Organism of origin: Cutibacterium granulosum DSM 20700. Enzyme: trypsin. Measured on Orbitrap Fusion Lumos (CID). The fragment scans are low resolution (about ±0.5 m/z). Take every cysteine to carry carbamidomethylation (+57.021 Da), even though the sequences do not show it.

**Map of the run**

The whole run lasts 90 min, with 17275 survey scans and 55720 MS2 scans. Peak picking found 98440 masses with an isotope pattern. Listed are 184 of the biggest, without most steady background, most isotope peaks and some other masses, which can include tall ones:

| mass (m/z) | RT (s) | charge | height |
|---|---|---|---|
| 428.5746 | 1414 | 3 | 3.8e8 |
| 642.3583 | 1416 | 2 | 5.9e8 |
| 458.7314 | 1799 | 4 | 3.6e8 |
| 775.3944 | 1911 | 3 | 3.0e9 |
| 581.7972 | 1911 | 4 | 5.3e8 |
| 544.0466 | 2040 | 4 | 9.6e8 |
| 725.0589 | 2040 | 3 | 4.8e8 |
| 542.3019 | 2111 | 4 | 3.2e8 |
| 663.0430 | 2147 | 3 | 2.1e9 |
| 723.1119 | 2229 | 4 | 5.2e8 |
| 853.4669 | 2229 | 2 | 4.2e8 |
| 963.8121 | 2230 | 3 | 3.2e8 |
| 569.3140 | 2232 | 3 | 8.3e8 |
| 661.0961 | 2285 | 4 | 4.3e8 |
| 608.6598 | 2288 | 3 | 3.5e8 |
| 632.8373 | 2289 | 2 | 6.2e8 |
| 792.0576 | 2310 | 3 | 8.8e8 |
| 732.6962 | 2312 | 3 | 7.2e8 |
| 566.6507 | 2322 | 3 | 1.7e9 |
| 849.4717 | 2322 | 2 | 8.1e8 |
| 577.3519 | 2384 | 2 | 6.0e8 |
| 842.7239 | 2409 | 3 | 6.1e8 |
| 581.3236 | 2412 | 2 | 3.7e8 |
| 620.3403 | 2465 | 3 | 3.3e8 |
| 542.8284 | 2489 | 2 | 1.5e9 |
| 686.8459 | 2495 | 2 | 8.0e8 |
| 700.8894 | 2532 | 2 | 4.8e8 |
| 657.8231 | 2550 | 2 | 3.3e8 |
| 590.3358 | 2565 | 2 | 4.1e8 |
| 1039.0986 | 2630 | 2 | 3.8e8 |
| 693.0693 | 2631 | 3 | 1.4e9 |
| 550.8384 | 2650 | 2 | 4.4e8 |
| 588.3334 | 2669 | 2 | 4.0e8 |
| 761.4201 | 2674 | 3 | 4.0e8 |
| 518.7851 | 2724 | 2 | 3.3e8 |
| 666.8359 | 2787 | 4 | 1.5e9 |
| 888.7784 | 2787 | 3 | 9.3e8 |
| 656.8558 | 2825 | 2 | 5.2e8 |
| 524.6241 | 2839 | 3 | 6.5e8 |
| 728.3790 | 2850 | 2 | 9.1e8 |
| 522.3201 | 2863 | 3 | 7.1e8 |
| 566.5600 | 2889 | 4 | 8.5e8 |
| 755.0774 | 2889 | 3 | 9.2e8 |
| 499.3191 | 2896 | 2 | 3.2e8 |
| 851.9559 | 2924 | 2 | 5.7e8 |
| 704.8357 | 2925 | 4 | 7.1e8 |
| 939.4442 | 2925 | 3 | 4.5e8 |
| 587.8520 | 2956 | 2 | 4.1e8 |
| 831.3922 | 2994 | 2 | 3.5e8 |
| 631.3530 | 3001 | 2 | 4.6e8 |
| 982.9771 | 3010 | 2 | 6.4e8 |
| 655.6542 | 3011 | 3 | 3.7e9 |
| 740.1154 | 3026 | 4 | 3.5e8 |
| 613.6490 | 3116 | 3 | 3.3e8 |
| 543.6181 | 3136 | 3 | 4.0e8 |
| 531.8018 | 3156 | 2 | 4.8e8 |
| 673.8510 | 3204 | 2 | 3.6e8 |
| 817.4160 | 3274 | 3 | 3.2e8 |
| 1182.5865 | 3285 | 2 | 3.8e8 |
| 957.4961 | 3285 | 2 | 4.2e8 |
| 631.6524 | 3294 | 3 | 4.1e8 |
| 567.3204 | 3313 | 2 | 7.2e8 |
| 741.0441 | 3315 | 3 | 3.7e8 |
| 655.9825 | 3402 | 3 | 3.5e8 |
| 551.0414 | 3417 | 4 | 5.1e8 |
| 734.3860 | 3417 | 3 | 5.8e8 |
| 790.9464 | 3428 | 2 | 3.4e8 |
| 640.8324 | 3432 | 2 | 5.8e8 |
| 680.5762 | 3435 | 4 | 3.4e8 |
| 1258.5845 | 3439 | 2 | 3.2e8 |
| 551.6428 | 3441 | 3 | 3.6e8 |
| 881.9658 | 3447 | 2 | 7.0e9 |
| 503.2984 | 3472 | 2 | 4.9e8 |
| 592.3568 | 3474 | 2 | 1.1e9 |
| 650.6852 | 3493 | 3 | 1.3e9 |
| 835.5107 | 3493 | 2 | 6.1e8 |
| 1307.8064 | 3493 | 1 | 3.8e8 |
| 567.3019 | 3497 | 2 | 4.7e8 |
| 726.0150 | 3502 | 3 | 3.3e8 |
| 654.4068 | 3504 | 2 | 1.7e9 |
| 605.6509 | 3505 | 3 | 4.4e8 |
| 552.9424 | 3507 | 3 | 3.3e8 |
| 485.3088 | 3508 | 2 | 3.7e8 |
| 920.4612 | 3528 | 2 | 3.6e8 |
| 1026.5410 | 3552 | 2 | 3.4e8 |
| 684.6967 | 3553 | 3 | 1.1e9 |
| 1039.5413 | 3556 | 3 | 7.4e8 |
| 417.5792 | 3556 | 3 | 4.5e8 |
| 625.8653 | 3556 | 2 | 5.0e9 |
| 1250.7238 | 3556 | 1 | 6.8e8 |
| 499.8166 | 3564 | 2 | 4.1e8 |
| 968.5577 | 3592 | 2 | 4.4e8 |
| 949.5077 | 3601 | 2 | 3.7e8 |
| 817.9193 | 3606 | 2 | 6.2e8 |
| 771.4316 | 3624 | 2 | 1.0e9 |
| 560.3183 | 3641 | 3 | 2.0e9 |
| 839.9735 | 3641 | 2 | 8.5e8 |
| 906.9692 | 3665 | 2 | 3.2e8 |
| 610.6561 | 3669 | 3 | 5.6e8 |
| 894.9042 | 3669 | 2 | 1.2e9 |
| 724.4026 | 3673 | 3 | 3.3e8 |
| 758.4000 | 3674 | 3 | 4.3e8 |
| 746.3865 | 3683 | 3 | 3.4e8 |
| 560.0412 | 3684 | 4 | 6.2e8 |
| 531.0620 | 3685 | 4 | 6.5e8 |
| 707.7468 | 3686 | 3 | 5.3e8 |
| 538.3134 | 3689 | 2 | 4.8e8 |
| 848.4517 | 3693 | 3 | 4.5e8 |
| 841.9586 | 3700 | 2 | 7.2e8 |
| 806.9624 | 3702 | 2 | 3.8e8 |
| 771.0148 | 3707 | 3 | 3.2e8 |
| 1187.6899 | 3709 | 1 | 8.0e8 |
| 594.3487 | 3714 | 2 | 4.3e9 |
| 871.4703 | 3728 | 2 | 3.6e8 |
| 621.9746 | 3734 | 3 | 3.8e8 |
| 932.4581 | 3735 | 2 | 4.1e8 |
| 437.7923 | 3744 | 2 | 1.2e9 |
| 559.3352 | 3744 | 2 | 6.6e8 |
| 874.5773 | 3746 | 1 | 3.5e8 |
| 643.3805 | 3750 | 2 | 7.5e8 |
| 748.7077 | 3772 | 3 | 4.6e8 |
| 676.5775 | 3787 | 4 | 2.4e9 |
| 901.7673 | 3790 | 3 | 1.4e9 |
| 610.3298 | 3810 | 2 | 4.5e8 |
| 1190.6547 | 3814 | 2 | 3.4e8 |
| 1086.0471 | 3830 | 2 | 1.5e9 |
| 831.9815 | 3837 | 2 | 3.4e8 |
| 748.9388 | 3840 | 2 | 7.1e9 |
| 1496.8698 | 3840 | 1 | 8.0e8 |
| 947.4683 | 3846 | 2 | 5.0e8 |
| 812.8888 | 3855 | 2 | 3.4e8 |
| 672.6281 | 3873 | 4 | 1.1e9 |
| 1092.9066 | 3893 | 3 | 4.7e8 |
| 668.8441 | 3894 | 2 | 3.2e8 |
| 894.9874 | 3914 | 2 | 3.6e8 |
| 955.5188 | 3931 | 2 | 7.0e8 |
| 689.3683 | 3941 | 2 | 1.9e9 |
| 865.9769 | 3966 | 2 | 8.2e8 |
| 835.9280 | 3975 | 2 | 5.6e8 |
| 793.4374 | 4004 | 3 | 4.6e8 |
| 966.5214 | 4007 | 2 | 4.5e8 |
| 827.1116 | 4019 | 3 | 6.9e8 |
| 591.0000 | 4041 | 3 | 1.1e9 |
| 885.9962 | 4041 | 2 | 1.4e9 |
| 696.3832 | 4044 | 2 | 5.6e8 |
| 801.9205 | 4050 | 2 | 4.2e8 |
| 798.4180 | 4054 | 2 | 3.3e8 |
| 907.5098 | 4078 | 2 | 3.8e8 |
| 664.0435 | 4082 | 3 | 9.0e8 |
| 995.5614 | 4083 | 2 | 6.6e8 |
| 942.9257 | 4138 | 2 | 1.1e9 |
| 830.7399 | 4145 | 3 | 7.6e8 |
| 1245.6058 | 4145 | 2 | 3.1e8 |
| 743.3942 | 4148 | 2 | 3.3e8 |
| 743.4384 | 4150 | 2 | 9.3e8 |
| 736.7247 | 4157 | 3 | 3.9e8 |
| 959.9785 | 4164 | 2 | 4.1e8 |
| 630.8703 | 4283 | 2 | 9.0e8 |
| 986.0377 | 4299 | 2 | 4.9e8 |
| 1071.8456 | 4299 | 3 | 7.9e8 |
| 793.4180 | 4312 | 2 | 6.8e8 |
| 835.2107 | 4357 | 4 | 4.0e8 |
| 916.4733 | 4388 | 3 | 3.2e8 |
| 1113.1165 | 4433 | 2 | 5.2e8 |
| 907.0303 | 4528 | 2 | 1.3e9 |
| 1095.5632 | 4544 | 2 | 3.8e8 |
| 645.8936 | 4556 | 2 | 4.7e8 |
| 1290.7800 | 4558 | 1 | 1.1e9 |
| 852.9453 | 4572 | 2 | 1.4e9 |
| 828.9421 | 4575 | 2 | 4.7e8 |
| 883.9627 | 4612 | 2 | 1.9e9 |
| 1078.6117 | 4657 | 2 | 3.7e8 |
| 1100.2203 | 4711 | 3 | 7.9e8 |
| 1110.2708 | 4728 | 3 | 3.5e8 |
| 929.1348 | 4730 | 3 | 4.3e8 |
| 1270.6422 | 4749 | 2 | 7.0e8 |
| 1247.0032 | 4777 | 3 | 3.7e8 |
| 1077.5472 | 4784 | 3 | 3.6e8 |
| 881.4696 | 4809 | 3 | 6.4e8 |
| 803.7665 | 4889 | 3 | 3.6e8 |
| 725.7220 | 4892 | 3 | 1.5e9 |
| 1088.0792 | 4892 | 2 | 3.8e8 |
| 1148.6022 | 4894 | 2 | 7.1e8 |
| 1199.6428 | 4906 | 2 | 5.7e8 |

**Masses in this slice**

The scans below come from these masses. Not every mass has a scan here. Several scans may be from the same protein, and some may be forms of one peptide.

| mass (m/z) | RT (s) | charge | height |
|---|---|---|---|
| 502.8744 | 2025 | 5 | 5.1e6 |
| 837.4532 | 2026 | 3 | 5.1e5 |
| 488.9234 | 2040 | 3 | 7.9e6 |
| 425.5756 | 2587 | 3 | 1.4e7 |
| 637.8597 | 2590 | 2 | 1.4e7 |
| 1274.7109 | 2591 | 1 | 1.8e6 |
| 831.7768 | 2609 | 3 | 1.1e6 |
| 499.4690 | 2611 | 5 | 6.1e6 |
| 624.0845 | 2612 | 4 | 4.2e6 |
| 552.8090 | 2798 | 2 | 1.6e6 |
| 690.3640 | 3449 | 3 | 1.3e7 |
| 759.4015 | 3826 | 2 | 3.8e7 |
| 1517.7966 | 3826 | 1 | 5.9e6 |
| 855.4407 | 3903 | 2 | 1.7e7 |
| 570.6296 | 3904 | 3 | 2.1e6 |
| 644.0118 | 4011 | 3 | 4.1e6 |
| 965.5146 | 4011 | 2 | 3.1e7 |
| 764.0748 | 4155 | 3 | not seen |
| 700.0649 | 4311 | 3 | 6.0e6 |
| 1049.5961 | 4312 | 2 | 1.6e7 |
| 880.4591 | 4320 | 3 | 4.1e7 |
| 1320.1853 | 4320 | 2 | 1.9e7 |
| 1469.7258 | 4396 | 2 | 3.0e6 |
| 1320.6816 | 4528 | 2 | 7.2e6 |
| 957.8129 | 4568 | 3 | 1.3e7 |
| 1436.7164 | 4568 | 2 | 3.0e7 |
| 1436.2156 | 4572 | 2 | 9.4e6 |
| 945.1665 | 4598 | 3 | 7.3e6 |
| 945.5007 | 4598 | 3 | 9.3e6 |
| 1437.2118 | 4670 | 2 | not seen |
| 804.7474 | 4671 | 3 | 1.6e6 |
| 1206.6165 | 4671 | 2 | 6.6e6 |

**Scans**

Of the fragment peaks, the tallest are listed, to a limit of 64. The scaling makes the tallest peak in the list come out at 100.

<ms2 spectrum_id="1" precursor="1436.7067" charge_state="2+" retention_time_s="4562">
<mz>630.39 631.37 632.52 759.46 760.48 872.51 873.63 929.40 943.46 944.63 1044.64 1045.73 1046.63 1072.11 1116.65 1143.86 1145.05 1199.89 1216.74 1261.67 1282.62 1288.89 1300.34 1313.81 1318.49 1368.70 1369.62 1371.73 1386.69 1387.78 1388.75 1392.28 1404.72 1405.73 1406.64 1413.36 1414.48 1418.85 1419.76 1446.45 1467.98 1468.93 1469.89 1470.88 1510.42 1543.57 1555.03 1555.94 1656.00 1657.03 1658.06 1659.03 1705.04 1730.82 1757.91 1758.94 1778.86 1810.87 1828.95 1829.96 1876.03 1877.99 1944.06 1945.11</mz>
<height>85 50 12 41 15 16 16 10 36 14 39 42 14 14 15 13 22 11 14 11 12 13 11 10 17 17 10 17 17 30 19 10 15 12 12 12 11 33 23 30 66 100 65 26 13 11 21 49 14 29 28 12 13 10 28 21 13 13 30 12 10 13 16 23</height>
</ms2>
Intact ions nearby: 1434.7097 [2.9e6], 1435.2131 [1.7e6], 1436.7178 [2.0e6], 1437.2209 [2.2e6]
Ions assigned: none
Top hit: no peptide assigned

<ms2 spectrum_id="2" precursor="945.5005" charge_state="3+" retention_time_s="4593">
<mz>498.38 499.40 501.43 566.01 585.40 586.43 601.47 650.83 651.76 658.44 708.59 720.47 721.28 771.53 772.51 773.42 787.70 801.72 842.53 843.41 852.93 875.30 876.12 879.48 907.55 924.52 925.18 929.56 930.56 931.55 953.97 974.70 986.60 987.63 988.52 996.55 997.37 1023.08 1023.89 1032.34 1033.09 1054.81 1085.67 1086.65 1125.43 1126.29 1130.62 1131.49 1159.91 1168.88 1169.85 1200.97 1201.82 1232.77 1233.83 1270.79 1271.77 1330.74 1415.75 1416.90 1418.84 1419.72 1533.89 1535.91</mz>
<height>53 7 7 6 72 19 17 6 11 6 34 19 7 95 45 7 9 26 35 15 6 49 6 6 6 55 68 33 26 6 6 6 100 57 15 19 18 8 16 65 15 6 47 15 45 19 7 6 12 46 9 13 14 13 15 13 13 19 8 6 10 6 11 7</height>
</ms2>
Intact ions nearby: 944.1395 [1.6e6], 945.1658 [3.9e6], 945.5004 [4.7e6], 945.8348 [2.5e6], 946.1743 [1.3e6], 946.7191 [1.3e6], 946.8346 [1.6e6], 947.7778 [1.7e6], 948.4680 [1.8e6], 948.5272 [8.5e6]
Ions assigned: y9 (986.60), y6 (771.53), y5 (585.40), b19++ (1032.34), y9 isotope (987.63), b16++ (924.52), y4 (498.38), b15++ (875.30), y10 (1085.67), b21++ (1168.88), y6 isotope (772.51), b20++ (1125.43), y7 (842.53), b13++ (708.59), y8 (929.56), b14++ (801.72), b18++ (996.55), y5 isotope (586.43), b6 (720.47), b11++ (601.47), y7 isotope (843.41), y10 isotope (1086.65), b11 (1201.82), y11 (1232.77), y13 (1533.89), y12 (1418.84), b19-H2O++ (1023.08), b13 (1415.75), y4 isotope (499.40), b9++ (501.43), b6 isotope (721.28), b10 (1130.62), y12 isotope (1419.72), b10++ (566.01), b13 isotope (1416.90), b12++ (650.83)
Top hit: IDRPTHPLAEAVDWFVGSAWSPLIR as its M+1 isotope
Reliability: near certain
Runners-up: none close
From: Amine oxidase domain-containing protein (L860_12805, A0A9X5LRW5)

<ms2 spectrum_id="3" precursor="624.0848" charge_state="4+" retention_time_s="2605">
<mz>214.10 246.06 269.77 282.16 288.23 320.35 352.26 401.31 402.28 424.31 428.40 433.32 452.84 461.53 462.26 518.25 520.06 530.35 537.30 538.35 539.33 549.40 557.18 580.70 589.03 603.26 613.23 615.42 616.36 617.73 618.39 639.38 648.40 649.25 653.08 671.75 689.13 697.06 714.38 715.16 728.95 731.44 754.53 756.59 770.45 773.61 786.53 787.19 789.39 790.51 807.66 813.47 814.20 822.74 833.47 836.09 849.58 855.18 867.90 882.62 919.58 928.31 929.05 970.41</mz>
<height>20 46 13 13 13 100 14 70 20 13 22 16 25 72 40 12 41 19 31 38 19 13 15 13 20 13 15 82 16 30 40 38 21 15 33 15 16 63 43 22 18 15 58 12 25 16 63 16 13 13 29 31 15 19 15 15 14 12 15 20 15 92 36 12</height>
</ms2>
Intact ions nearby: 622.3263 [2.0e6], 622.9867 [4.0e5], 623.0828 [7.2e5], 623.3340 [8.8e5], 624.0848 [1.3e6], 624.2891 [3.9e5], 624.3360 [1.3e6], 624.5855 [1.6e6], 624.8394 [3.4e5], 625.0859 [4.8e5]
Ions assigned: y5++ (320.35), b16++ or y15++ (928.31), y3 (401.31), b13++ (786.53), y6 (754.53), y12++ (714.38), y5 (639.38), y4 (538.35), y16+++ or b17+++ (653.08), b5 (537.30), y13++ (807.66), y3 isotope (402.28), y9++ (530.35), b4 (424.31), a3 (282.16), y2 (288.23)
Top hit: (pyro)-QVVNLTNKWPDRHPADTHLLR
Reliability: near certain
Runners-up: none close
From: Amine oxidase domain-containing protein (L860_12805, A0A9X5LRW5)

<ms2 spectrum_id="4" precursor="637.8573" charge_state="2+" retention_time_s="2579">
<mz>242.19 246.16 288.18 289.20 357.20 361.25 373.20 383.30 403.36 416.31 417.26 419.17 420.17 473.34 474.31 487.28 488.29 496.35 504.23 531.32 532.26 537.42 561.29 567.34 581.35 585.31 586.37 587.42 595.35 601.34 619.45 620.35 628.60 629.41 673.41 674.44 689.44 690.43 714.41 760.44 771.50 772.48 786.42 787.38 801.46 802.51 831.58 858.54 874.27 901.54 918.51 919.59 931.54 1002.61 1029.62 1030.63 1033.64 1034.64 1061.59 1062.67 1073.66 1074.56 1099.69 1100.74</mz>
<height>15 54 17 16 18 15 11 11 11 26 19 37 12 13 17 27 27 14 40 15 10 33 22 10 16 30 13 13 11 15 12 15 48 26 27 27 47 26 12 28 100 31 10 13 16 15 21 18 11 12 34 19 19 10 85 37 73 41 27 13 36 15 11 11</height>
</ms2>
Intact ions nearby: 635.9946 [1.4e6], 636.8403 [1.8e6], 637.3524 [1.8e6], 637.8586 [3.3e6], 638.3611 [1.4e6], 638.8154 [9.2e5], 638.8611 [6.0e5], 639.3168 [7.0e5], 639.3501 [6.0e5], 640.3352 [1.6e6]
Ions assigned: y7 (771.50), b9 (1029.62), y9 (1033.64), y2 (246.16), p-H2O++ (628.60), y9 isotope (1034.64), b4 (504.23), b9 isotope (1030.63), y8 (918.51), y7 isotope (772.48), y6 (674.44), b4-NH3 (487.28), y5 (561.29), y8 isotope (919.59), b3 (357.20), y4 (474.31), y10++ (581.35), b7 (801.46), b5 (601.34), b2 (242.19), y3 (361.25), b6 (714.41), y8-NH3 (901.54), b10 (1100.74)
Top hit: IKDFPISIDAR
Reliability: near certain
Runners-up: none close
From: Trehalose-phosphate synthase (H641_00552, U1GK01)

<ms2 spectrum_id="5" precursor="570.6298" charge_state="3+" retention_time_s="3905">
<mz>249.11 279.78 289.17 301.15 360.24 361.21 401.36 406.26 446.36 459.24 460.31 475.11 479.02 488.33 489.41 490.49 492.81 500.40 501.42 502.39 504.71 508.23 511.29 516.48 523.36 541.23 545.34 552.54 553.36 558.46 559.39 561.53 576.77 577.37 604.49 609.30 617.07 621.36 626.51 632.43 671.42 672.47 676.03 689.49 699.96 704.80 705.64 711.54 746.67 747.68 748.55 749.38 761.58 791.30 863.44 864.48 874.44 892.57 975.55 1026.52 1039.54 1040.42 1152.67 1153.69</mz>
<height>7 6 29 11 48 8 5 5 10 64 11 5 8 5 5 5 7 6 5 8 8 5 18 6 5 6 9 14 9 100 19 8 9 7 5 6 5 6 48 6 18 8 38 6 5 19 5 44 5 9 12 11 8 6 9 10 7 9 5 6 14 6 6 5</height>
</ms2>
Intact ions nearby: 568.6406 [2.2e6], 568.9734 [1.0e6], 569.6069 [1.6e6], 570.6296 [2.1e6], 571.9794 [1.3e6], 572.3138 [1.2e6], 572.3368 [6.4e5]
Ions assigned: y5 (558.46), y4 (459.24), b12++ (626.51), y3 (360.24), b14++ (711.54), b13++ (676.03), y2 (289.17), y5 isotope (559.39), y6 (671.42), b10-H2O++ (511.29), b10 (1039.54), y10++ (552.54), b11++ (576.77), b9 (892.57), y14++ (761.58), y3 isotope (361.21), y6 isotope (672.47), b9-H2O (874.44), b11 (1152.67), b10 isotope (1040.42), y5++ (279.78), b8 (791.30), b11 isotope (1153.69)
Top hit: TSTSDDLATFIVVANR
Reliability: near certain
Runners-up: none close
From: Trehalose-phosphate synthase (H641_00552, U1GK01)

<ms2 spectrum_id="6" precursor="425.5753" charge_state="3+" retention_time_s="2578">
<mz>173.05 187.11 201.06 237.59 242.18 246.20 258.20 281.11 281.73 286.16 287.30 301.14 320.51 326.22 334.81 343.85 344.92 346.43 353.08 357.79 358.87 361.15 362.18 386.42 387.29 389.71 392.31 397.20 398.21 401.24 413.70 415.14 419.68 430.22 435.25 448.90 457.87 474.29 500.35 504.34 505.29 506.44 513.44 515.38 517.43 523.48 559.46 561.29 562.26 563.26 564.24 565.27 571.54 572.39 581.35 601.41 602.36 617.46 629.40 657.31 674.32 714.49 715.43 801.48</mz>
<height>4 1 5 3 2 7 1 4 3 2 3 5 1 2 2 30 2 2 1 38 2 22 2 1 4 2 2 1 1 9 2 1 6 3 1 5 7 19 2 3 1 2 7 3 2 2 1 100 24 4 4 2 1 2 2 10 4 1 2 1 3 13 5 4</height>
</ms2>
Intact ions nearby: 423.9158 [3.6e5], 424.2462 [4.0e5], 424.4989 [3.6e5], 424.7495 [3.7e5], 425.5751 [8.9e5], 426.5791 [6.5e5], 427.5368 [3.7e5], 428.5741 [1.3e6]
The same neutral mass as scan 4, in a different charge state and at about the same time. Shared peaks include that scan's b6, b7, y2, y3, y4, y5, y6 and y10++.
Ions assigned: y5 (561.29), b6++ (357.79), y5 isotope (562.26), y3 (361.15), y4 (474.29), b6 (714.49), b5 (601.41), b7++ (401.24), b8++ (457.87), y2 (246.20), b5++ (301.14), b6 isotope (715.43), b5 isotope (602.36), y5++ (281.11), b7 (801.48), b4 (504.34), b9++ (515.38), y6 (674.32), y3 isotope (362.18), y10++ (581.35), b4 isotope (505.29)
Top hit: IKDFPISIDAR
Reliability: near certain
Runners-up: none close
From: Trehalose-phosphate synthase (H641_00552, U1GK01)

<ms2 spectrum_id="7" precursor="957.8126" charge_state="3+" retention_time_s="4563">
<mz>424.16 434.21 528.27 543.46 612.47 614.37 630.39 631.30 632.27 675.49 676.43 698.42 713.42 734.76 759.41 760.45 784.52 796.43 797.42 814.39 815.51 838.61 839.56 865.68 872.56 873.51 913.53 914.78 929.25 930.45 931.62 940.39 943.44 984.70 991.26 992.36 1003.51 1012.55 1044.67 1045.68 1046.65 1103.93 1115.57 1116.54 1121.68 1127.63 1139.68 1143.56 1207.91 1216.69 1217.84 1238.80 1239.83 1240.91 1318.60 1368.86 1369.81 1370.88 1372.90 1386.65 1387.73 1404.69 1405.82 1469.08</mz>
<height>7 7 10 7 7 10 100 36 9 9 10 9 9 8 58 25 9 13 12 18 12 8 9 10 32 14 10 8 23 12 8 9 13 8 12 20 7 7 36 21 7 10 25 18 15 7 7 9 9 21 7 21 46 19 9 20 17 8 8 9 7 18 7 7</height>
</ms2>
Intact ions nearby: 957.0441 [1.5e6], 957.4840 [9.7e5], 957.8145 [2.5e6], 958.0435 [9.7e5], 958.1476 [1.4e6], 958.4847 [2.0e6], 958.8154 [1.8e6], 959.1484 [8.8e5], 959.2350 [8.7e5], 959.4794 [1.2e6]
Ions assigned: y5 (630.39), y6 (759.41), y9 (1044.67), y5 isotope (631.30), y7 (872.56), b10 (1115.57), y6 isotope (760.45), y9 isotope (1045.68), b11 (1216.69), y11-H2O (1238.80), b13 (1404.69), b8 (814.39), b10 isotope (1116.54), b22++ (1121.68), y7 isotope (873.51), y8 (943.44), b8-H2O (796.43), b8 isotope (815.51), b6 (614.37), y10 (1143.56), y26++ or b13-H2O (1386.65), y14++ (734.76), b11 isotope (1217.84), y3 (434.21), b13 isotope (1405.82), y5-H2O (612.47), b4-H2O (424.16)
Top hit: VVNEDGSIDWTTSPGGLVTALEPVMQR
Reliability: near certain
Runners-up: none close
From: Trehalose-phosphate synthase (H641_00552, U1GK01)

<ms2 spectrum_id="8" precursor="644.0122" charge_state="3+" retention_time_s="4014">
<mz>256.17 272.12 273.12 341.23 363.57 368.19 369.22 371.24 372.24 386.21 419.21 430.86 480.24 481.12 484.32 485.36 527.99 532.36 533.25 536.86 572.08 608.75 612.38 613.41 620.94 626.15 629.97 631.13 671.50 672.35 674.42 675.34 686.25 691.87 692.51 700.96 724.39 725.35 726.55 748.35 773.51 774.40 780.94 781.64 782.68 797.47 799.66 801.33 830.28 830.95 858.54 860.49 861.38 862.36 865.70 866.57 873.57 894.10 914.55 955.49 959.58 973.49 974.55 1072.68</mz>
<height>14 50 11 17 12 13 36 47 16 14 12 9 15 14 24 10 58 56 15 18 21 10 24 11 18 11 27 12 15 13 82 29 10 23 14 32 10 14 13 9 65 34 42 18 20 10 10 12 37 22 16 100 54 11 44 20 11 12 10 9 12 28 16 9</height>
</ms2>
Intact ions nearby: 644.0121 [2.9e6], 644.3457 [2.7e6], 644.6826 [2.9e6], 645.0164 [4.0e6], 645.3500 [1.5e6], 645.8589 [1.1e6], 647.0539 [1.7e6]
Ions assigned: y2 (272.12), y3 (371.24), b14++ (830.28), y4 (484.32), y5 (612.38), y3 isotope (372.24), b4 (386.21), y6 (725.35), b4-H2O (368.19), y5 isotope (613.41), y4 isotope (485.36)
Top hit: NATVWVQDYQLQLVPR
Reliability: near certain
Runners-up: none close
From: Trehalose-phosphate synthase (H641_00552, U1GK01)

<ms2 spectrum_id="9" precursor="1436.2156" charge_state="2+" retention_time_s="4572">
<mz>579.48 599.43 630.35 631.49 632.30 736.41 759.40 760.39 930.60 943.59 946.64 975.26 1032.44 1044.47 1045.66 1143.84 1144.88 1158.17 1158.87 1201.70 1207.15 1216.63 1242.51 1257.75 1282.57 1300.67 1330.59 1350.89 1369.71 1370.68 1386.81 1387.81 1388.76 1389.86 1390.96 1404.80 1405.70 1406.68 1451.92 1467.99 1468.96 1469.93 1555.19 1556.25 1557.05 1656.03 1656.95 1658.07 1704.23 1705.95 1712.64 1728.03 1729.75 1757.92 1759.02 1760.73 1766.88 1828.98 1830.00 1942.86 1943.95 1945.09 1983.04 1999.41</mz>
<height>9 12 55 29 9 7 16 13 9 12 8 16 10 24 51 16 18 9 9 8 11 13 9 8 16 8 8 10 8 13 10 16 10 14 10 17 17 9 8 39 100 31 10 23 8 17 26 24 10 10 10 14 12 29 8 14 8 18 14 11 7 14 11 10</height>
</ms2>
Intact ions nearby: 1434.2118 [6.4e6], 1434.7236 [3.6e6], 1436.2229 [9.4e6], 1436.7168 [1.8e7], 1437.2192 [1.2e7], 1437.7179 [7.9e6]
Same neutral mass as scan 7, at another charge and at about the same time. The peaks in common include scan 7's b11, b13, y5, y6, y8, y9 and y10.
Ions assigned: y5 (630.35), y14 (1467.99), y5 isotope (631.49), y9 (1044.47), y16 (1656.03), b13 (1404.80), b13 isotope (1405.70), y10 (1143.84), y6 (759.40), b13-NH3 (1387.81), y13 (1370.68), b11 (1216.63), y8 (943.59), b20-NH3 (1983.04), y15 (1555.19), b13-NH3 isotope (1388.76), b13-H2O or y26++ (1386.81), y22++ (1158.17), b12-NH3 (1300.67)
Top hit: VVNEDGSIDWTTSPGGLVTALEPVMQR
Reliability: very likely
Runners-up: none close
From: Trehalose-phosphate synthase (H641_00552, U1GK01)

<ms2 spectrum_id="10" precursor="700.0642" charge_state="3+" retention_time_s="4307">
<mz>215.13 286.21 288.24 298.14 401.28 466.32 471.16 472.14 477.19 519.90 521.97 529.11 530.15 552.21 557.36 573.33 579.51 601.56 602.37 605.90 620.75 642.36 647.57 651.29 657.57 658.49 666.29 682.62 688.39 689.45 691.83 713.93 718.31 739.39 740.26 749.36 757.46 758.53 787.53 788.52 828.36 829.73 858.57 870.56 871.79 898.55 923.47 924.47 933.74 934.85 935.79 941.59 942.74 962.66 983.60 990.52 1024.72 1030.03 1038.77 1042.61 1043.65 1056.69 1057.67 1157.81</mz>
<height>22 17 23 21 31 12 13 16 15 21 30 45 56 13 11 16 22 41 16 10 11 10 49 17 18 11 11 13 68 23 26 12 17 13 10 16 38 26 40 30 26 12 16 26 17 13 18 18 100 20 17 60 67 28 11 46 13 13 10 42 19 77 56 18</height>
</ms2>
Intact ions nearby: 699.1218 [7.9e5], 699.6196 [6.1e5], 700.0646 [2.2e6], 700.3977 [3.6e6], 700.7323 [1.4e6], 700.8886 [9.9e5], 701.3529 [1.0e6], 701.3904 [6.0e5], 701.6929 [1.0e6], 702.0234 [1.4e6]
Ions assigned: y10 (1056.69), y6 (688.39), y19++ (942.74), b10 (941.59), y10 isotope (1057.67), b14-H2O++ (647.57), y10++ (529.11), b11 (1042.61), y5 (601.56), y7 (787.53), b8 (757.46), y3 (401.28), b11++ (521.97), b20++ (962.66), b9 (870.56), y2 (288.24), y6 isotope (689.45), b2 (215.13), y11++ (579.51), b11 isotope (1043.65), y11 (1157.81), b3 (286.21), y8 (858.57), b16++ (749.36), y5 isotope (602.37), b8-H2O (739.39)
Top hit: TLAADSVVLATPTAVSAELLR
Reliability: near certain
Runners-up: none close
From: Amine oxidase domain-containing protein (L860_12805, A0A9X5LRW5)

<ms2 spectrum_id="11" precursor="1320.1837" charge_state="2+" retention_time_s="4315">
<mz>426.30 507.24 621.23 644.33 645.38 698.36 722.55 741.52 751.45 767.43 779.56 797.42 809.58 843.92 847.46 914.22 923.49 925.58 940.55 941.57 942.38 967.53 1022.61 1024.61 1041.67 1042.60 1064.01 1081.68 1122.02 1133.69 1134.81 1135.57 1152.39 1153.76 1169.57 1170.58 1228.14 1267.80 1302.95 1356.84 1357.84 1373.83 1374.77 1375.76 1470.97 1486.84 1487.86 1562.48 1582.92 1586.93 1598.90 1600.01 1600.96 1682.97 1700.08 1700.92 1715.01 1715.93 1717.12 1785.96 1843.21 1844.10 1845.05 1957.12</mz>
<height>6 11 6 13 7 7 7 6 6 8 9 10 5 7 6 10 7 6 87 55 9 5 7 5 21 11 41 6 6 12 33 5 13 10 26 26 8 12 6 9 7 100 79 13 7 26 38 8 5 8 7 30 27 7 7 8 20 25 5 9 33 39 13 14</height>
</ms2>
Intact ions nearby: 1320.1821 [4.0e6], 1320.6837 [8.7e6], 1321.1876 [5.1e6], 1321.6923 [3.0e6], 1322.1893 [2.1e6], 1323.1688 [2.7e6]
Ions assigned: y13 (1373.83), y9 (940.55), y13 isotope (1374.77), y9 isotope (941.57), y21++ (1064.01), y18 isotope (1844.10), y18 (1843.21), y15 (1600.01), y15 isotope (1600.96), y11 (1169.57), y14 (1486.84), y16 isotope (1715.93), y10 (1041.67), y16 (1715.01), y5 (644.33), y10 isotope (1042.60), y4 (507.24), b12 (1153.76), b8 (797.42), y13-NH3 (1356.84), y17 (1785.96), b8-H2O (779.56), b17 isotope (1700.92), b17 (1700.08), y6-NH3 (698.36), y13-NH3 isotope (1357.84), b11-H2O (1022.61), b15 (1470.97), y5 isotope (645.38), b17-NH3 (1682.97), y9-NH3 (923.49), b16 (1598.90), b10 (925.58), y15-NH3 (1582.92), y10-NH3 (1024.61)
Top hit: GELVDGLLGADLIGFQTPGAAHNFAR
Reliability: near certain
Runners-up: none close
From: Trehalose-phosphate synthase (H641_00552, U1GK01)

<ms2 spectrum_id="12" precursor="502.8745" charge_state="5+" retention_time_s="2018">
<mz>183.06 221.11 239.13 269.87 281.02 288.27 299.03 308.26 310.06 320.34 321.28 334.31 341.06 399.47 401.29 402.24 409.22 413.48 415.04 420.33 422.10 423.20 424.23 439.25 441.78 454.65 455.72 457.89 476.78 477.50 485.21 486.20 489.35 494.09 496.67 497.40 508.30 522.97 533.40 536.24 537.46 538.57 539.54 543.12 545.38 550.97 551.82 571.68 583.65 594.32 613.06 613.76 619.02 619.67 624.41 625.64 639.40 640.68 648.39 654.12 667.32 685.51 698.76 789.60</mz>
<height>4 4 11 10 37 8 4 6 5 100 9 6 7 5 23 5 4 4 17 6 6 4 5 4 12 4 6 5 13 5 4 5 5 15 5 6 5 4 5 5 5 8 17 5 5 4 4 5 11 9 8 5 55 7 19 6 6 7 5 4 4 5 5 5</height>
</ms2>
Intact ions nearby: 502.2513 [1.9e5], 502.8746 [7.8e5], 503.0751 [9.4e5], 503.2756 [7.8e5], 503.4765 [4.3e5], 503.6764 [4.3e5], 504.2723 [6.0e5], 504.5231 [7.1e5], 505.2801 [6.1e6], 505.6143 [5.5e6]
Against scan 3, this peptide measures about 17.03 Da heavier. The peaks in common include scan 3's y2, y3 and y5++.
Ions assigned: y5++ (320.34), y3 (401.29), y12+++ (476.78), y4++ (269.87), y2 (288.27), y3 isotope (402.24)
Top hit: QVVNLTNKWPDRHPADTHLLR
Reliability: very likely
Runners-up: none close
From: Amine oxidase domain-containing protein (L860_12805, A0A9X5LRW5)

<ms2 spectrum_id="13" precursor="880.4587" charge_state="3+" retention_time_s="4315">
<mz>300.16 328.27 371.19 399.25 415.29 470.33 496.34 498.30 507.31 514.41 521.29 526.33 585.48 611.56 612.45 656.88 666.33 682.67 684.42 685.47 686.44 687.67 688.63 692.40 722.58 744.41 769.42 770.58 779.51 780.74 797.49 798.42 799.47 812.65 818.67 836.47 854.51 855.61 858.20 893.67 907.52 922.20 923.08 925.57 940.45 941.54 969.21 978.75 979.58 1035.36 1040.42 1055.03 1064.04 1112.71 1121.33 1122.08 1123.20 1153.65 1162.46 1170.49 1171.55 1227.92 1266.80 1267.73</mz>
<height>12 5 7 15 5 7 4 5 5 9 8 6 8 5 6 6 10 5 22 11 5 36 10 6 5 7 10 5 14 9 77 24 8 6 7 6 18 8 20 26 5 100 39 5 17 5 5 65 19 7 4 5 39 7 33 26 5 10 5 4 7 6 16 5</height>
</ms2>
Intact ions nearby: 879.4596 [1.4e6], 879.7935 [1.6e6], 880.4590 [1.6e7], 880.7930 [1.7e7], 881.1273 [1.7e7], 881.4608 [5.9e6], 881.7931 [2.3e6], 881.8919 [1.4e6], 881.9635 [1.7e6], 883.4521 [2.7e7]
Same neutral mass as scan 11, in a different charge state and at about the same time. The peaks in common include that scan's b8, b10, b12, y4, y9 and y21++.
Ions assigned: y18++ (922.20), b8 (797.49), y19++ (978.75), y21++ (1064.04), y13++ (687.67), y22++ (1121.33), y17++ (893.67), b8 isotope (798.42), b7 (684.42), y16++ (858.20), b9 (854.51), y9 (940.45), b13 (1266.80), b4 (399.25), b8-H2O (779.51), b3 (300.16), b7 isotope (685.47), y7-NH3 (769.42), b7-H2O (666.33), b12 (1153.65), b5 (514.41), b9 isotope (855.61), y11++ (585.48), b9-H2O (836.47), y9 isotope (941.54), b13 isotope (1267.73), b10 (925.57), b10-H2O (907.52), y7-NH3 isotope (770.58), y4 (507.31)
Top hit: GELVDGLLGADLIGFQTPGAAHNFAR
Reliability: near certain
Runners-up: none close
From: Trehalose-phosphate synthase (H641_00552, U1GK01)

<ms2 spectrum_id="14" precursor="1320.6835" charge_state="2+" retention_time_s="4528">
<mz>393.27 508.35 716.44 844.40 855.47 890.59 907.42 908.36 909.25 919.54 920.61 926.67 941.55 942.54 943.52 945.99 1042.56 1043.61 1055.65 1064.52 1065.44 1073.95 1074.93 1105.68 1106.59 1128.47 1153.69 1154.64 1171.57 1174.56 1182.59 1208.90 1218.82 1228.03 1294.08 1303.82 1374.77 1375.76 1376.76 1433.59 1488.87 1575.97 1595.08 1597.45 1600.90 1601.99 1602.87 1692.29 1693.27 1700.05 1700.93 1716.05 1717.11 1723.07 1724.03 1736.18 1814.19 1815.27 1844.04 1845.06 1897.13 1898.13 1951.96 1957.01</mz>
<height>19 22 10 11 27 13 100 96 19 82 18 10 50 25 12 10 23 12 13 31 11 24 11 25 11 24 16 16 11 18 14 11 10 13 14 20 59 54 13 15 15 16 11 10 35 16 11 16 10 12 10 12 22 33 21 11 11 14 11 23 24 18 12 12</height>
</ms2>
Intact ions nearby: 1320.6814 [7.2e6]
Ions assigned: b10-H2O (907.42), y13 (1374.77), y13 isotope (1375.76), y9 (941.55), y15 (1600.90), y21++ (1064.52), y9 isotope (942.54), y10 (1042.56), y4 (508.35), y3 (393.27), b12 (1153.69), y15 isotope (1601.99), y10 isotope (1043.61), b17 (1700.05), y19 (1957.01), y16 (1716.05), y8 (844.40), y18 (1844.04), y6 (716.44), b17 isotope (1700.93), y24-H2O++ (1218.82)
Top hit: GELVDGLLGADLIGFQTPGAAHN(deam)FAR
Reliability: very likely
Runners-up: none close
From: Trehalose-phosphate synthase (H641_00552, U1GK01)

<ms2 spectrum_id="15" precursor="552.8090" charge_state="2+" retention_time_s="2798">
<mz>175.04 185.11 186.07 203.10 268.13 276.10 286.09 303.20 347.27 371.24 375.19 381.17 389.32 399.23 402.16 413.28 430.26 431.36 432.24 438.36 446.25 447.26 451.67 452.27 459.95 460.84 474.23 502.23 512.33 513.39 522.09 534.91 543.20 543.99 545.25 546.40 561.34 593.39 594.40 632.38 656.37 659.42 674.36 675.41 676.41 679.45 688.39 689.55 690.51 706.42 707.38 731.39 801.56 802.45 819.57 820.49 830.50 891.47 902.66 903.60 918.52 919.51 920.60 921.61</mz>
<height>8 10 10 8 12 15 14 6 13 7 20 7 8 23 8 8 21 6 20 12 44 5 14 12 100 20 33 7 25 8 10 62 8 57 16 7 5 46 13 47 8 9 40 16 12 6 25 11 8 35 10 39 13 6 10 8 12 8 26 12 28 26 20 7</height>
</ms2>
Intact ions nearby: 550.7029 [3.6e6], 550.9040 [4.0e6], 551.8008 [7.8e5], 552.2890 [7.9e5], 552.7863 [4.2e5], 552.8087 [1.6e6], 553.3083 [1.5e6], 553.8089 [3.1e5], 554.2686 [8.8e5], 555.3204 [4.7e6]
Ions assigned: p-H2O++ (543.99), y5 (593.39), y4 (446.25), y6 (706.42), y6-H2O or a7 (688.39), b5 (512.33), b4 (399.23), b3 (286.09), y5 isotope (594.40), b3-H2O (268.13), b2 (185.11), y7 (819.57), y6 isotope (707.38), b6 (659.42), y1 (175.04), y3 (389.32), b5 isotope (513.39), b4-H2O (381.17), y4 isotope (447.26)
Top hit: PSTIIFGVDR
Reliability: near certain
Runners-up: none close
From: Trehalose-phosphate synthase (H641_00552, U1GK01)

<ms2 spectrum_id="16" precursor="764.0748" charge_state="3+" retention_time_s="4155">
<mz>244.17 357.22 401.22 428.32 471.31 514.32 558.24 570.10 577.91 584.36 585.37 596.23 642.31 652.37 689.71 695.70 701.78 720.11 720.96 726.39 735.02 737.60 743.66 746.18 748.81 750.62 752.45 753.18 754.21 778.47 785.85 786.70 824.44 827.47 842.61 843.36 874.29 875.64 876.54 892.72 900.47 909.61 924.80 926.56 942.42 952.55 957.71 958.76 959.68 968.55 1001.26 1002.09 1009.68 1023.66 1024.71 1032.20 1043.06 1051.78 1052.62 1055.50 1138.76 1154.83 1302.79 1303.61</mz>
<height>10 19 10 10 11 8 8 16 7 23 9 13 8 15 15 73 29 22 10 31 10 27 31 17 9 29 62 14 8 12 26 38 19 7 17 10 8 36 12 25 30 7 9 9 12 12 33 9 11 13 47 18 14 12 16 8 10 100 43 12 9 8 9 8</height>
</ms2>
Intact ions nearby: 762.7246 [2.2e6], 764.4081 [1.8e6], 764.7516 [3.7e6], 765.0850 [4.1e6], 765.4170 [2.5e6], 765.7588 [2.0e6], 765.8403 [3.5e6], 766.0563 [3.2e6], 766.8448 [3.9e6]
Against scan 5, the neutral mass is about 580.33 Da heavier. Shifted by that mass, divided by the ion's charge: scan 5's y5 to 1138.76 (y10 here), y5++ to 570.10 (y10++ here), y10++ to 842.61 (y15++ here), y14++ to 1051.78 (y19++ here).
Ions assigned: y19++ (1051.78), y18++ or b19++ (1001.26), y17++ (957.71), y16++ (900.47), y13++ (750.62), y14++ (785.85), b7 (720.11), y15++ (842.61), y10++ (570.10), b7 isotope (720.96), y10 (1138.76), b9-H2O (874.29)
Top hit: TSTSDDLATFIVVANRLPVDR
Reliability: very likely
Runners-up: none close
From: Trehalose-phosphate synthase (H641_00552, U1GK01)

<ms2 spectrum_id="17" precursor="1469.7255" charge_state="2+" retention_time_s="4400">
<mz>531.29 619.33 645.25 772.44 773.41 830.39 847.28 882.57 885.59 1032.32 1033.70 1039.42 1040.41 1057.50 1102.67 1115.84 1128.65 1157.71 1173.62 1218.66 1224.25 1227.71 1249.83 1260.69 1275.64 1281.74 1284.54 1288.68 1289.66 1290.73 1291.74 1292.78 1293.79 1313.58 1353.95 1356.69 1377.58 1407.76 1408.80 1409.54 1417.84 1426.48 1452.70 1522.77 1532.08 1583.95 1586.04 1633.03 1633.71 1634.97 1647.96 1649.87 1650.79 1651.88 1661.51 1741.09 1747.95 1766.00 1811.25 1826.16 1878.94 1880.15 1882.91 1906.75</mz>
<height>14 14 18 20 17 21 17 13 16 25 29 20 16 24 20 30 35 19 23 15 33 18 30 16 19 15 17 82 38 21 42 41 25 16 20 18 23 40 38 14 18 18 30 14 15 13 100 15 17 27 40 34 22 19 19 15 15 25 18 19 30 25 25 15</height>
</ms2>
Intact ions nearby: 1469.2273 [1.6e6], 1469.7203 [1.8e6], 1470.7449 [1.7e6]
Ions assigned: b12 (1288.68), y12 (1407.76), y12 isotope (1408.80), b12 isotope (1289.66), y16 (1878.94), y9 (1033.70), y15 (1766.00), b11 (1173.62), y11-NH3 or y22-H2O++ (1275.64), y14-NH3 (1633.71), a12 (1260.69), y15-H2O (1747.95), y5 (531.29), y13 (1522.77)
Top hit: AIGELFDEGKLDQDDCVFLQ(deam)LATPSR
Reliability: likely
Runners-up: AIGELFDEGKLDQ(deam)DDCVFLQLATPSR - long shot
From: Trehalose-phosphate synthase (H641_00552, U1GK01)

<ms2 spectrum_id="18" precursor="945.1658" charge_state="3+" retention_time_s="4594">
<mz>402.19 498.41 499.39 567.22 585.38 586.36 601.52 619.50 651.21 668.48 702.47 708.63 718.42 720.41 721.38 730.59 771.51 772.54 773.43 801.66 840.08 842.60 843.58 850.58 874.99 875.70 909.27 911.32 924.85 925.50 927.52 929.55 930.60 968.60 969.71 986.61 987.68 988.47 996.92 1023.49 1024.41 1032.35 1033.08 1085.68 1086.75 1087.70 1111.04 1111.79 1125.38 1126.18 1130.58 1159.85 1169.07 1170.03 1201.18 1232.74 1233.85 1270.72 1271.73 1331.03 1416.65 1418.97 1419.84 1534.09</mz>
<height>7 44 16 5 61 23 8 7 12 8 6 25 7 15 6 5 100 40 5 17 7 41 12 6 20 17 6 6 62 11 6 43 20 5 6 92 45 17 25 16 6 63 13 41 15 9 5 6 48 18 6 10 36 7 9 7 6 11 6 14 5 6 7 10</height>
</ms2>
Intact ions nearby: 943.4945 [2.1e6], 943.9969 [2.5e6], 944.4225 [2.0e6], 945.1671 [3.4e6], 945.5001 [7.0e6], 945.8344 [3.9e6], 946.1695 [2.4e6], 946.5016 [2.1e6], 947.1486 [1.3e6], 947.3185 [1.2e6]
Ions assigned: y6 (771.51), y9 (986.61), b19++ (1032.35), b16++ (924.85), y5 (585.38), b20++ (1125.38), y9 isotope (987.68), y4 (498.41), y8 (929.55), y10 (1085.68), y7 (842.60), y6 isotope (772.54), b21++ (1169.07), b13++ (708.63), b18++ (996.92), y5 isotope (586.36), b15++ (874.99), b14++ (801.66), y4 isotope (499.39), b19-H2O++ or b19-NH3++ (1023.49), y10 isotope (1086.75), b6 (720.41), b12++ (651.21), y7 isotope (843.58), b21-H2O++ (1159.85), b11++ (601.52), y11 (1232.74), b6 isotope (721.38), y11 isotope (1233.85), b10 (1130.58), b6-H2O (702.47), y9-H2O (968.60)
Top hit: IDRPTHPLAEAVDWFVGSAWSPLIR
Reliability: near certain
Runners-up: none close
From: Amine oxidase domain-containing protein (L860_12805, A0A9X5LRW5)

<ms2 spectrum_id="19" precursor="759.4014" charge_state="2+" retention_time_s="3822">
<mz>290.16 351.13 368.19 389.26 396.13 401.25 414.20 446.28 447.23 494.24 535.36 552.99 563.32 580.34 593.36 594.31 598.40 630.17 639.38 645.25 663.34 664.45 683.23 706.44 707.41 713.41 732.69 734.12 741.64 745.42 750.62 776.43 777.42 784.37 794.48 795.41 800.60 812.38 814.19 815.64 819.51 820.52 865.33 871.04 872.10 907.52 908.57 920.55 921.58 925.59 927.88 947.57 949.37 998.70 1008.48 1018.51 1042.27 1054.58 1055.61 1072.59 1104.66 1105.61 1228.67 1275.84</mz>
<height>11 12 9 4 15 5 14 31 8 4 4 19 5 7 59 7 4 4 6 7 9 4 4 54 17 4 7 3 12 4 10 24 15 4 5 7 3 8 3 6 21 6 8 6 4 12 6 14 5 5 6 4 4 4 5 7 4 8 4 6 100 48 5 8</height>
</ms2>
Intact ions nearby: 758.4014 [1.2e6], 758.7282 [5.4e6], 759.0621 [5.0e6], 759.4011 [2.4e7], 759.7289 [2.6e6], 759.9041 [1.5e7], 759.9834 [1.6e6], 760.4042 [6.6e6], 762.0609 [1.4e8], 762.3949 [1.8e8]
Against scan 15, the neutral mass is about 413.18 Da heavier. Shared peaks include that scan's y3, y4, y5, y6 and y7. Moved by the same mass: that scan's b2 to 598.40 (b6 here), b4 to 812.38 (b8 here), b5 to 925.59 (b9 here), b6 to 1072.59 (b10 here).
Ions assigned: y10 (1104.66), y5 (593.36), y6 (706.44), y10 isotope (1105.61), y4 (446.28), y7 (819.51), y10++ (552.99), y6 isotope (707.41), b4-H2O (396.13), y8 (920.55), b4 (414.20), b9-H2O (907.52), y2 (290.16), p-H2O++ (750.62), b8 (812.38), y12 (1275.84), b10-H2O (1054.58), y4 isotope (447.23), y5 isotope (594.31), b6-H2O (580.34), b8-NH3 (795.41), y7 isotope (820.52), b10 (1072.59), y8 isotope (921.58), b12 (1228.67), b8-H2O (794.48), b9 (925.59), y3 (389.26), b6 (598.40), b5-NH3 (494.24)
Top hit: ELGNPSTIIFGVDR
Reliability: near certain
Runners-up: none close
From: Trehalose-phosphate synthase (H641_00552, U1GK01)

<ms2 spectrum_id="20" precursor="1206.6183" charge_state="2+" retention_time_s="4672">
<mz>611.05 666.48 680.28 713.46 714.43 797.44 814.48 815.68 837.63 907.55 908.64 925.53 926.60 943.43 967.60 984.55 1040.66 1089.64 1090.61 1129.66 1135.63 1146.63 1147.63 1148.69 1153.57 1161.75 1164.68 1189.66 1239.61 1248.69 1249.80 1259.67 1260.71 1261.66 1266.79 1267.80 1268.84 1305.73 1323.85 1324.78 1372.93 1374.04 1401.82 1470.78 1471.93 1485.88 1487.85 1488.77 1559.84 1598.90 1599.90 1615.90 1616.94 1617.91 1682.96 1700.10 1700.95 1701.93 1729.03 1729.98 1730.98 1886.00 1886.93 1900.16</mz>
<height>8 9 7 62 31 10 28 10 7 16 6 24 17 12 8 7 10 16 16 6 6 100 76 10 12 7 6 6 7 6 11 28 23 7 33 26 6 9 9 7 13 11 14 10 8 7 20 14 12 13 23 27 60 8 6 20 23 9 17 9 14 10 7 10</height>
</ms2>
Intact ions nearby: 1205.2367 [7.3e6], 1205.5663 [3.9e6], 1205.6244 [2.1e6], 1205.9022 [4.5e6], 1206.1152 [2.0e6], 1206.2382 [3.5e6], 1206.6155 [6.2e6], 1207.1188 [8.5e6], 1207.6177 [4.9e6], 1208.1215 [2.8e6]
Compared with scan 11, the neutral mass is about 227.13 Da lighter. The peaks in common include scan 11's b12, b16 and b17. Shifted by that mass: scan 11's y9 to 713.46 (y7 here), y10 to 814.48 (y8 here), y13 to 1146.63 (y11 here), y14 to 1259.67 (y12 here), y15 to 1372.93 (y13 here).
Ions assigned: y11 (1146.63), y11 isotope (1147.63), y7 (713.46), b13 (1266.79), y7 isotope (714.43), y12 (1259.67), y8 (814.48), y16 (1615.90), b13 isotope (1267.80), b10 or y9-NH3 (925.53), b17 isotope (1700.95), y12 isotope (1260.71), y14 (1487.85), b17 (1700.10), y17 (1729.03), b10-H2O (907.55), y10 (1089.64), y14 isotope (1488.77), b16 (1598.90), y13 (1372.93), b12 (1153.57), y13 isotope (1374.04), b15 or y14-NH3 (1470.78), b11 (1040.66), y8-NH3 or b8 (797.44), b14 (1323.85), y17 isotope (1729.98), b14-H2O (1305.73), b7-H2O (666.48), b14 isotope (1324.78), b9-NH3 (837.63), b13-H2O (1248.69), y11-NH3 (1129.66), b12-H2O (1135.63), b17-NH3 (1682.96), b10-H2O isotope (908.64)
Top hit: GELVDGLLGADLIGFQTPGAAHNF
Reliability: very likely
Runners-up: none close
From: Trehalose-phosphate synthase (H641_00552, U1GK01)

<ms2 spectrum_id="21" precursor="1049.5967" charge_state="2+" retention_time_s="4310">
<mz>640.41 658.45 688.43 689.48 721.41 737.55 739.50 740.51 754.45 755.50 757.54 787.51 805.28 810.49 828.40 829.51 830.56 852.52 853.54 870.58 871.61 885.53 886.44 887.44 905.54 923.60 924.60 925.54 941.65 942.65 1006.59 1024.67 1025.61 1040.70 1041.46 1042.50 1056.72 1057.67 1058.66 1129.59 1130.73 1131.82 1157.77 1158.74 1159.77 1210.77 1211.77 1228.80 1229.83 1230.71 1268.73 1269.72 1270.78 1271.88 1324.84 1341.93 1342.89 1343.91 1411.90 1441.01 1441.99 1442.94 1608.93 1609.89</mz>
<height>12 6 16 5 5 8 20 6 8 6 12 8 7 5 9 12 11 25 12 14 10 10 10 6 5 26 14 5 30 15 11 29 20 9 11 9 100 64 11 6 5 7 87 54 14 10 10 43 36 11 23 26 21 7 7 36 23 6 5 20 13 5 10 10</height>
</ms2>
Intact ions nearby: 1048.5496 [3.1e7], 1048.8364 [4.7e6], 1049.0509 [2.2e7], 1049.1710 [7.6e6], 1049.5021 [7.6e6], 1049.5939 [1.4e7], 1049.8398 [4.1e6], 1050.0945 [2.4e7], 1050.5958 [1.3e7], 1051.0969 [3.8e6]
Same neutral mass as scan 10, at another charge and at about the same time. The peaks in common include scan 10's b8, b9, b10, y6, y7, y10 and y11.
Ions assigned: y10 (1056.72), y11 (1157.77), y10 isotope (1057.67), y11 isotope (1158.74), y12 (1228.80), y12 isotope (1229.83), y13 (1341.93), b10 (941.65), b11-H2O (1024.67), b10-H2O (923.60), b9-H2O (852.52), y13 isotope (1342.89), b11-H2O isotope (1025.61), y14 (1441.01), b8-H2O (739.50), y6 (688.43), b10-H2O isotope (924.60), b9 (870.58), y14 isotope (1441.99), b7-H2O (640.41), b8 (757.54), b9-H2O isotope (853.54), y12-H2O (1210.77), y12-NH3 (1211.77), p-H2O++ (1040.70), y7 (787.51), y13-NH3 (1324.84), b7 (658.45), y6 isotope (689.48)
Top hit: TLAADSVVLATPTAVSAELLR
Reliability: very likely
Runners-up: none close
From: Amine oxidase domain-containing protein (L860_12805, A0A9X5LRW5)

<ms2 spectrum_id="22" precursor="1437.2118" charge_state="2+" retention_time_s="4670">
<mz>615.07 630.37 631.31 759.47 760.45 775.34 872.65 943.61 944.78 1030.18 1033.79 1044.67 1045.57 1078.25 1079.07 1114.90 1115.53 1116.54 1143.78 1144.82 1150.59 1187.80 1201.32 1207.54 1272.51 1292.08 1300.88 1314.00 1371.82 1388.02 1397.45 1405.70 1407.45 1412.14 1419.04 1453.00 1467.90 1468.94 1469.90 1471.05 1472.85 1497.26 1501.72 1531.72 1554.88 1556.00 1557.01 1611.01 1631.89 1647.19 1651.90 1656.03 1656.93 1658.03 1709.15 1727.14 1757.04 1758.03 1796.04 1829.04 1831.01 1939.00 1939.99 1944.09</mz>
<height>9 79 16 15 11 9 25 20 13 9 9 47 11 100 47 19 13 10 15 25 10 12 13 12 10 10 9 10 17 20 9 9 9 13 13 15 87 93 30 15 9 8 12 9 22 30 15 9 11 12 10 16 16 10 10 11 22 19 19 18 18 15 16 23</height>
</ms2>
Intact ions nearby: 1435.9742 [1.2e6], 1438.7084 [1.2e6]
Ions assigned: y14 isotope (1468.94), y14 (1467.90), y5 (630.37), y9 (1044.67), y7 (872.65), y15 (1554.88), y17 (1757.04), y8 (943.61), y17 isotope (1758.03), b18 (1829.04), y16 (1656.03), y16 isotope (1656.93), y5 isotope (631.31), y10 (1143.78), y6 (759.47), y8 isotope (944.78), y9 isotope (1045.57), y12 (1314.00), b13 (1405.70)
Top hit: VVN(deam)EDGSIDWTTSPGGLVTALEPVMQR as its M+1 isotope
Reliability: very likely
Runners-up: none close
From: Trehalose-phosphate synthase (H641_00552, U1GK01)

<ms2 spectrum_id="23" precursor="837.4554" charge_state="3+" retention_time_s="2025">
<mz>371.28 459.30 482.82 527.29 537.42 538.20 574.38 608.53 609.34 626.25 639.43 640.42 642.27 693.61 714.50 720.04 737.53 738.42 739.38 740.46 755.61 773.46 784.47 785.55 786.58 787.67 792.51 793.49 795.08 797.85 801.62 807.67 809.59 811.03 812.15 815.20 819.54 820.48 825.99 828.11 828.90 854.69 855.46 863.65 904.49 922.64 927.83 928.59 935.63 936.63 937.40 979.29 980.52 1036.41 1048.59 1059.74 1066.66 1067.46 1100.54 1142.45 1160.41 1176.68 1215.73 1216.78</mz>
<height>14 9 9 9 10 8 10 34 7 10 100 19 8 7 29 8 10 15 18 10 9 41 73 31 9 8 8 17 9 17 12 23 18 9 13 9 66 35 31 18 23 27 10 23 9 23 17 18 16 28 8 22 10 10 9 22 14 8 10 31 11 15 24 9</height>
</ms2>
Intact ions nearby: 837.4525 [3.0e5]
Compared with scan 3, this peptide measures about 17.03 Da heavier. Shared peaks include that scan's y5, y12++ and y13++.
Ions assigned: y5 (639.43), y10++ (608.53), y19++ (1142.45), y12++ (714.50), b16++ (936.63), y10 (1215.73), y13++ (807.67), y8 (922.64), y9 (1059.74), y16++ (979.29), y5 isotope (640.42), y15++ (928.59), b9-NH3 (1066.66), b5-NH3 (537.42), b13++ or y20+++ (795.08), y10 isotope (1216.78), b9-NH3 isotope (1067.46)
Top hit: QVVNLTNKWPDRHPADTHLLR
Reliability: near certain
Runners-up: none close
From: Amine oxidase domain-containing protein (L860_12805, A0A9X5LRW5)

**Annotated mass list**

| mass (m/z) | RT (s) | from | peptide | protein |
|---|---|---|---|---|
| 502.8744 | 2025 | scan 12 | QVVNLTNKWPDRHPADTHLLR | Amine oxidase domain-containing protein (A0A9X5LRW5) |
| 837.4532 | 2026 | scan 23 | QVVNLTNKWPDRHPADTHLLR | Amine oxidase domain-containing protein (A0A9X5LRW5) |
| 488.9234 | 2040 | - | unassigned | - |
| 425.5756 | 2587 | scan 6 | IKDFPISIDAR | Trehalose-phosphate synthase (U1GK01) |
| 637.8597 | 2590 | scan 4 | IKDFPISIDAR | Trehalose-phosphate synthase (U1GK01) |
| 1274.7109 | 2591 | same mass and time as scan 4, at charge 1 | IKDFPISIDAR | Trehalose-phosphate synthase (U1GK01) |
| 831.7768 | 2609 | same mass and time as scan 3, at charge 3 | (pyro)-QVVNLTNKWPDRHPADTHLLR | Amine oxidase domain-containing protein (A0A9X5LRW5) |
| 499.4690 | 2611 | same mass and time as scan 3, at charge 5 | (pyro)-QVVNLTNKWPDRHPADTHLLR | Amine oxidase domain-containing protein (A0A9X5LRW5) |
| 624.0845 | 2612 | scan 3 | (pyro)-QVVNLTNKWPDRHPADTHLLR | Amine oxidase domain-containing protein (A0A9X5LRW5) |
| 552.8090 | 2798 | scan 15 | PSTIIFGVDR | Trehalose-phosphate synthase (U1GK01) |
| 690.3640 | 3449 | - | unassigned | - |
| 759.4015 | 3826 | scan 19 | ELGNPSTIIFGVDR | Trehalose-phosphate synthase (U1GK01) |
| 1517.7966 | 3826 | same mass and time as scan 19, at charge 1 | ELGNPSTIIFGVDR | Trehalose-phosphate synthase (U1GK01) |
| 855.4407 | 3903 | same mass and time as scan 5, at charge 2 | TSTSDDLATFIVVANR | Trehalose-phosphate synthase (U1GK01) |
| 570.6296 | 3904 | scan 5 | TSTSDDLATFIVVANR | Trehalose-phosphate synthase (U1GK01) |
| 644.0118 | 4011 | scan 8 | NATVWVQDYQLQLVPR | Trehalose-phosphate synthase (U1GK01) |
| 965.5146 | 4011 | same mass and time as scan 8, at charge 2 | NATVWVQDYQLQLVPR | Trehalose-phosphate synthase (U1GK01) |
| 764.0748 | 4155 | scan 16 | TSTSDDLATFIVVANRLPVDR | Trehalose-phosphate synthase (U1GK01) |
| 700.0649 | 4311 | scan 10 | TLAADSVVLATPTAVSAELLR | Amine oxidase domain-containing protein (A0A9X5LRW5) |
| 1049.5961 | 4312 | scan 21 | TLAADSVVLATPTAVSAELLR | Amine oxidase domain-containing protein (A0A9X5LRW5) |
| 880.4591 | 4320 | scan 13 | GELVDGLLGADLIGFQTPGAAHNFAR | Trehalose-phosphate synthase (U1GK01) |
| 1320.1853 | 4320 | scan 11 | GELVDGLLGADLIGFQTPGAAHNFAR | Trehalose-phosphate synthase (U1GK01) |
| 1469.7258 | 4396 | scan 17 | AIGELFDEGKLDQDDCVFLQ(deam)LATPSR (uncertain) | Trehalose-phosphate synthase (U1GK01) |
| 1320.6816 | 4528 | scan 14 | GELVDGLLGADLIGFQTPGAAHN(deam)FAR | Trehalose-phosphate synthase (U1GK01) |
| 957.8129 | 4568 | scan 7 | VVNEDGSIDWTTSPGGLVTALEPVMQR | Trehalose-phosphate synthase (U1GK01) |
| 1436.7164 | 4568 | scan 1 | unassigned | - |
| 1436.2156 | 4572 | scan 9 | VVNEDGSIDWTTSPGGLVTALEPVMQR | Trehalose-phosphate synthase (U1GK01) |
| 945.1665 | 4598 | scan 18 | IDRPTHPLAEAVDWFVGSAWSPLIR | Amine oxidase domain-containing protein (A0A9X5LRW5) |
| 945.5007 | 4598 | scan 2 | IDRPTHPLAEAVDWFVGSAWSPLIR as its M+1 isotope | Amine oxidase domain-containing protein (A0A9X5LRW5) |
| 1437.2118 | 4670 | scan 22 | VVN(deam)EDGSIDWTTSPGGLVTALEPVMQR as its M+1 isotope | Trehalose-phosphate synthase (U1GK01) |
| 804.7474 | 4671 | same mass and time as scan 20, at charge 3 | GELVDGLLGADLIGFQTPGAAHNF | Trehalose-phosphate synthase (U1GK01) |
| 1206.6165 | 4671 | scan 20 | GELVDGLLGADLIGFQTPGAAHNF | Trehalose-phosphate synthase (U1GK01) |

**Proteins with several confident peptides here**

- Scans 2, 3, 10, 12, 18, 21 and 23: 3 peptides of Amine oxidase domain-containing protein (L860_12805, A0A9X5LRW5). These scans cover residues 319-339 and 364-409 of its 514 residues.
- Scans 4, 5, 6, 7, 8, 9, 11, 13, 14, 15, 16, 17, 19, 20 and 22: 10 peptides of Trehalose-phosphate synthase (H641_00552, U1GK01). These scans cover residues 2-49, 136-151, 183-208, 236-246, 267-280 and 293-318 of its 469 residues.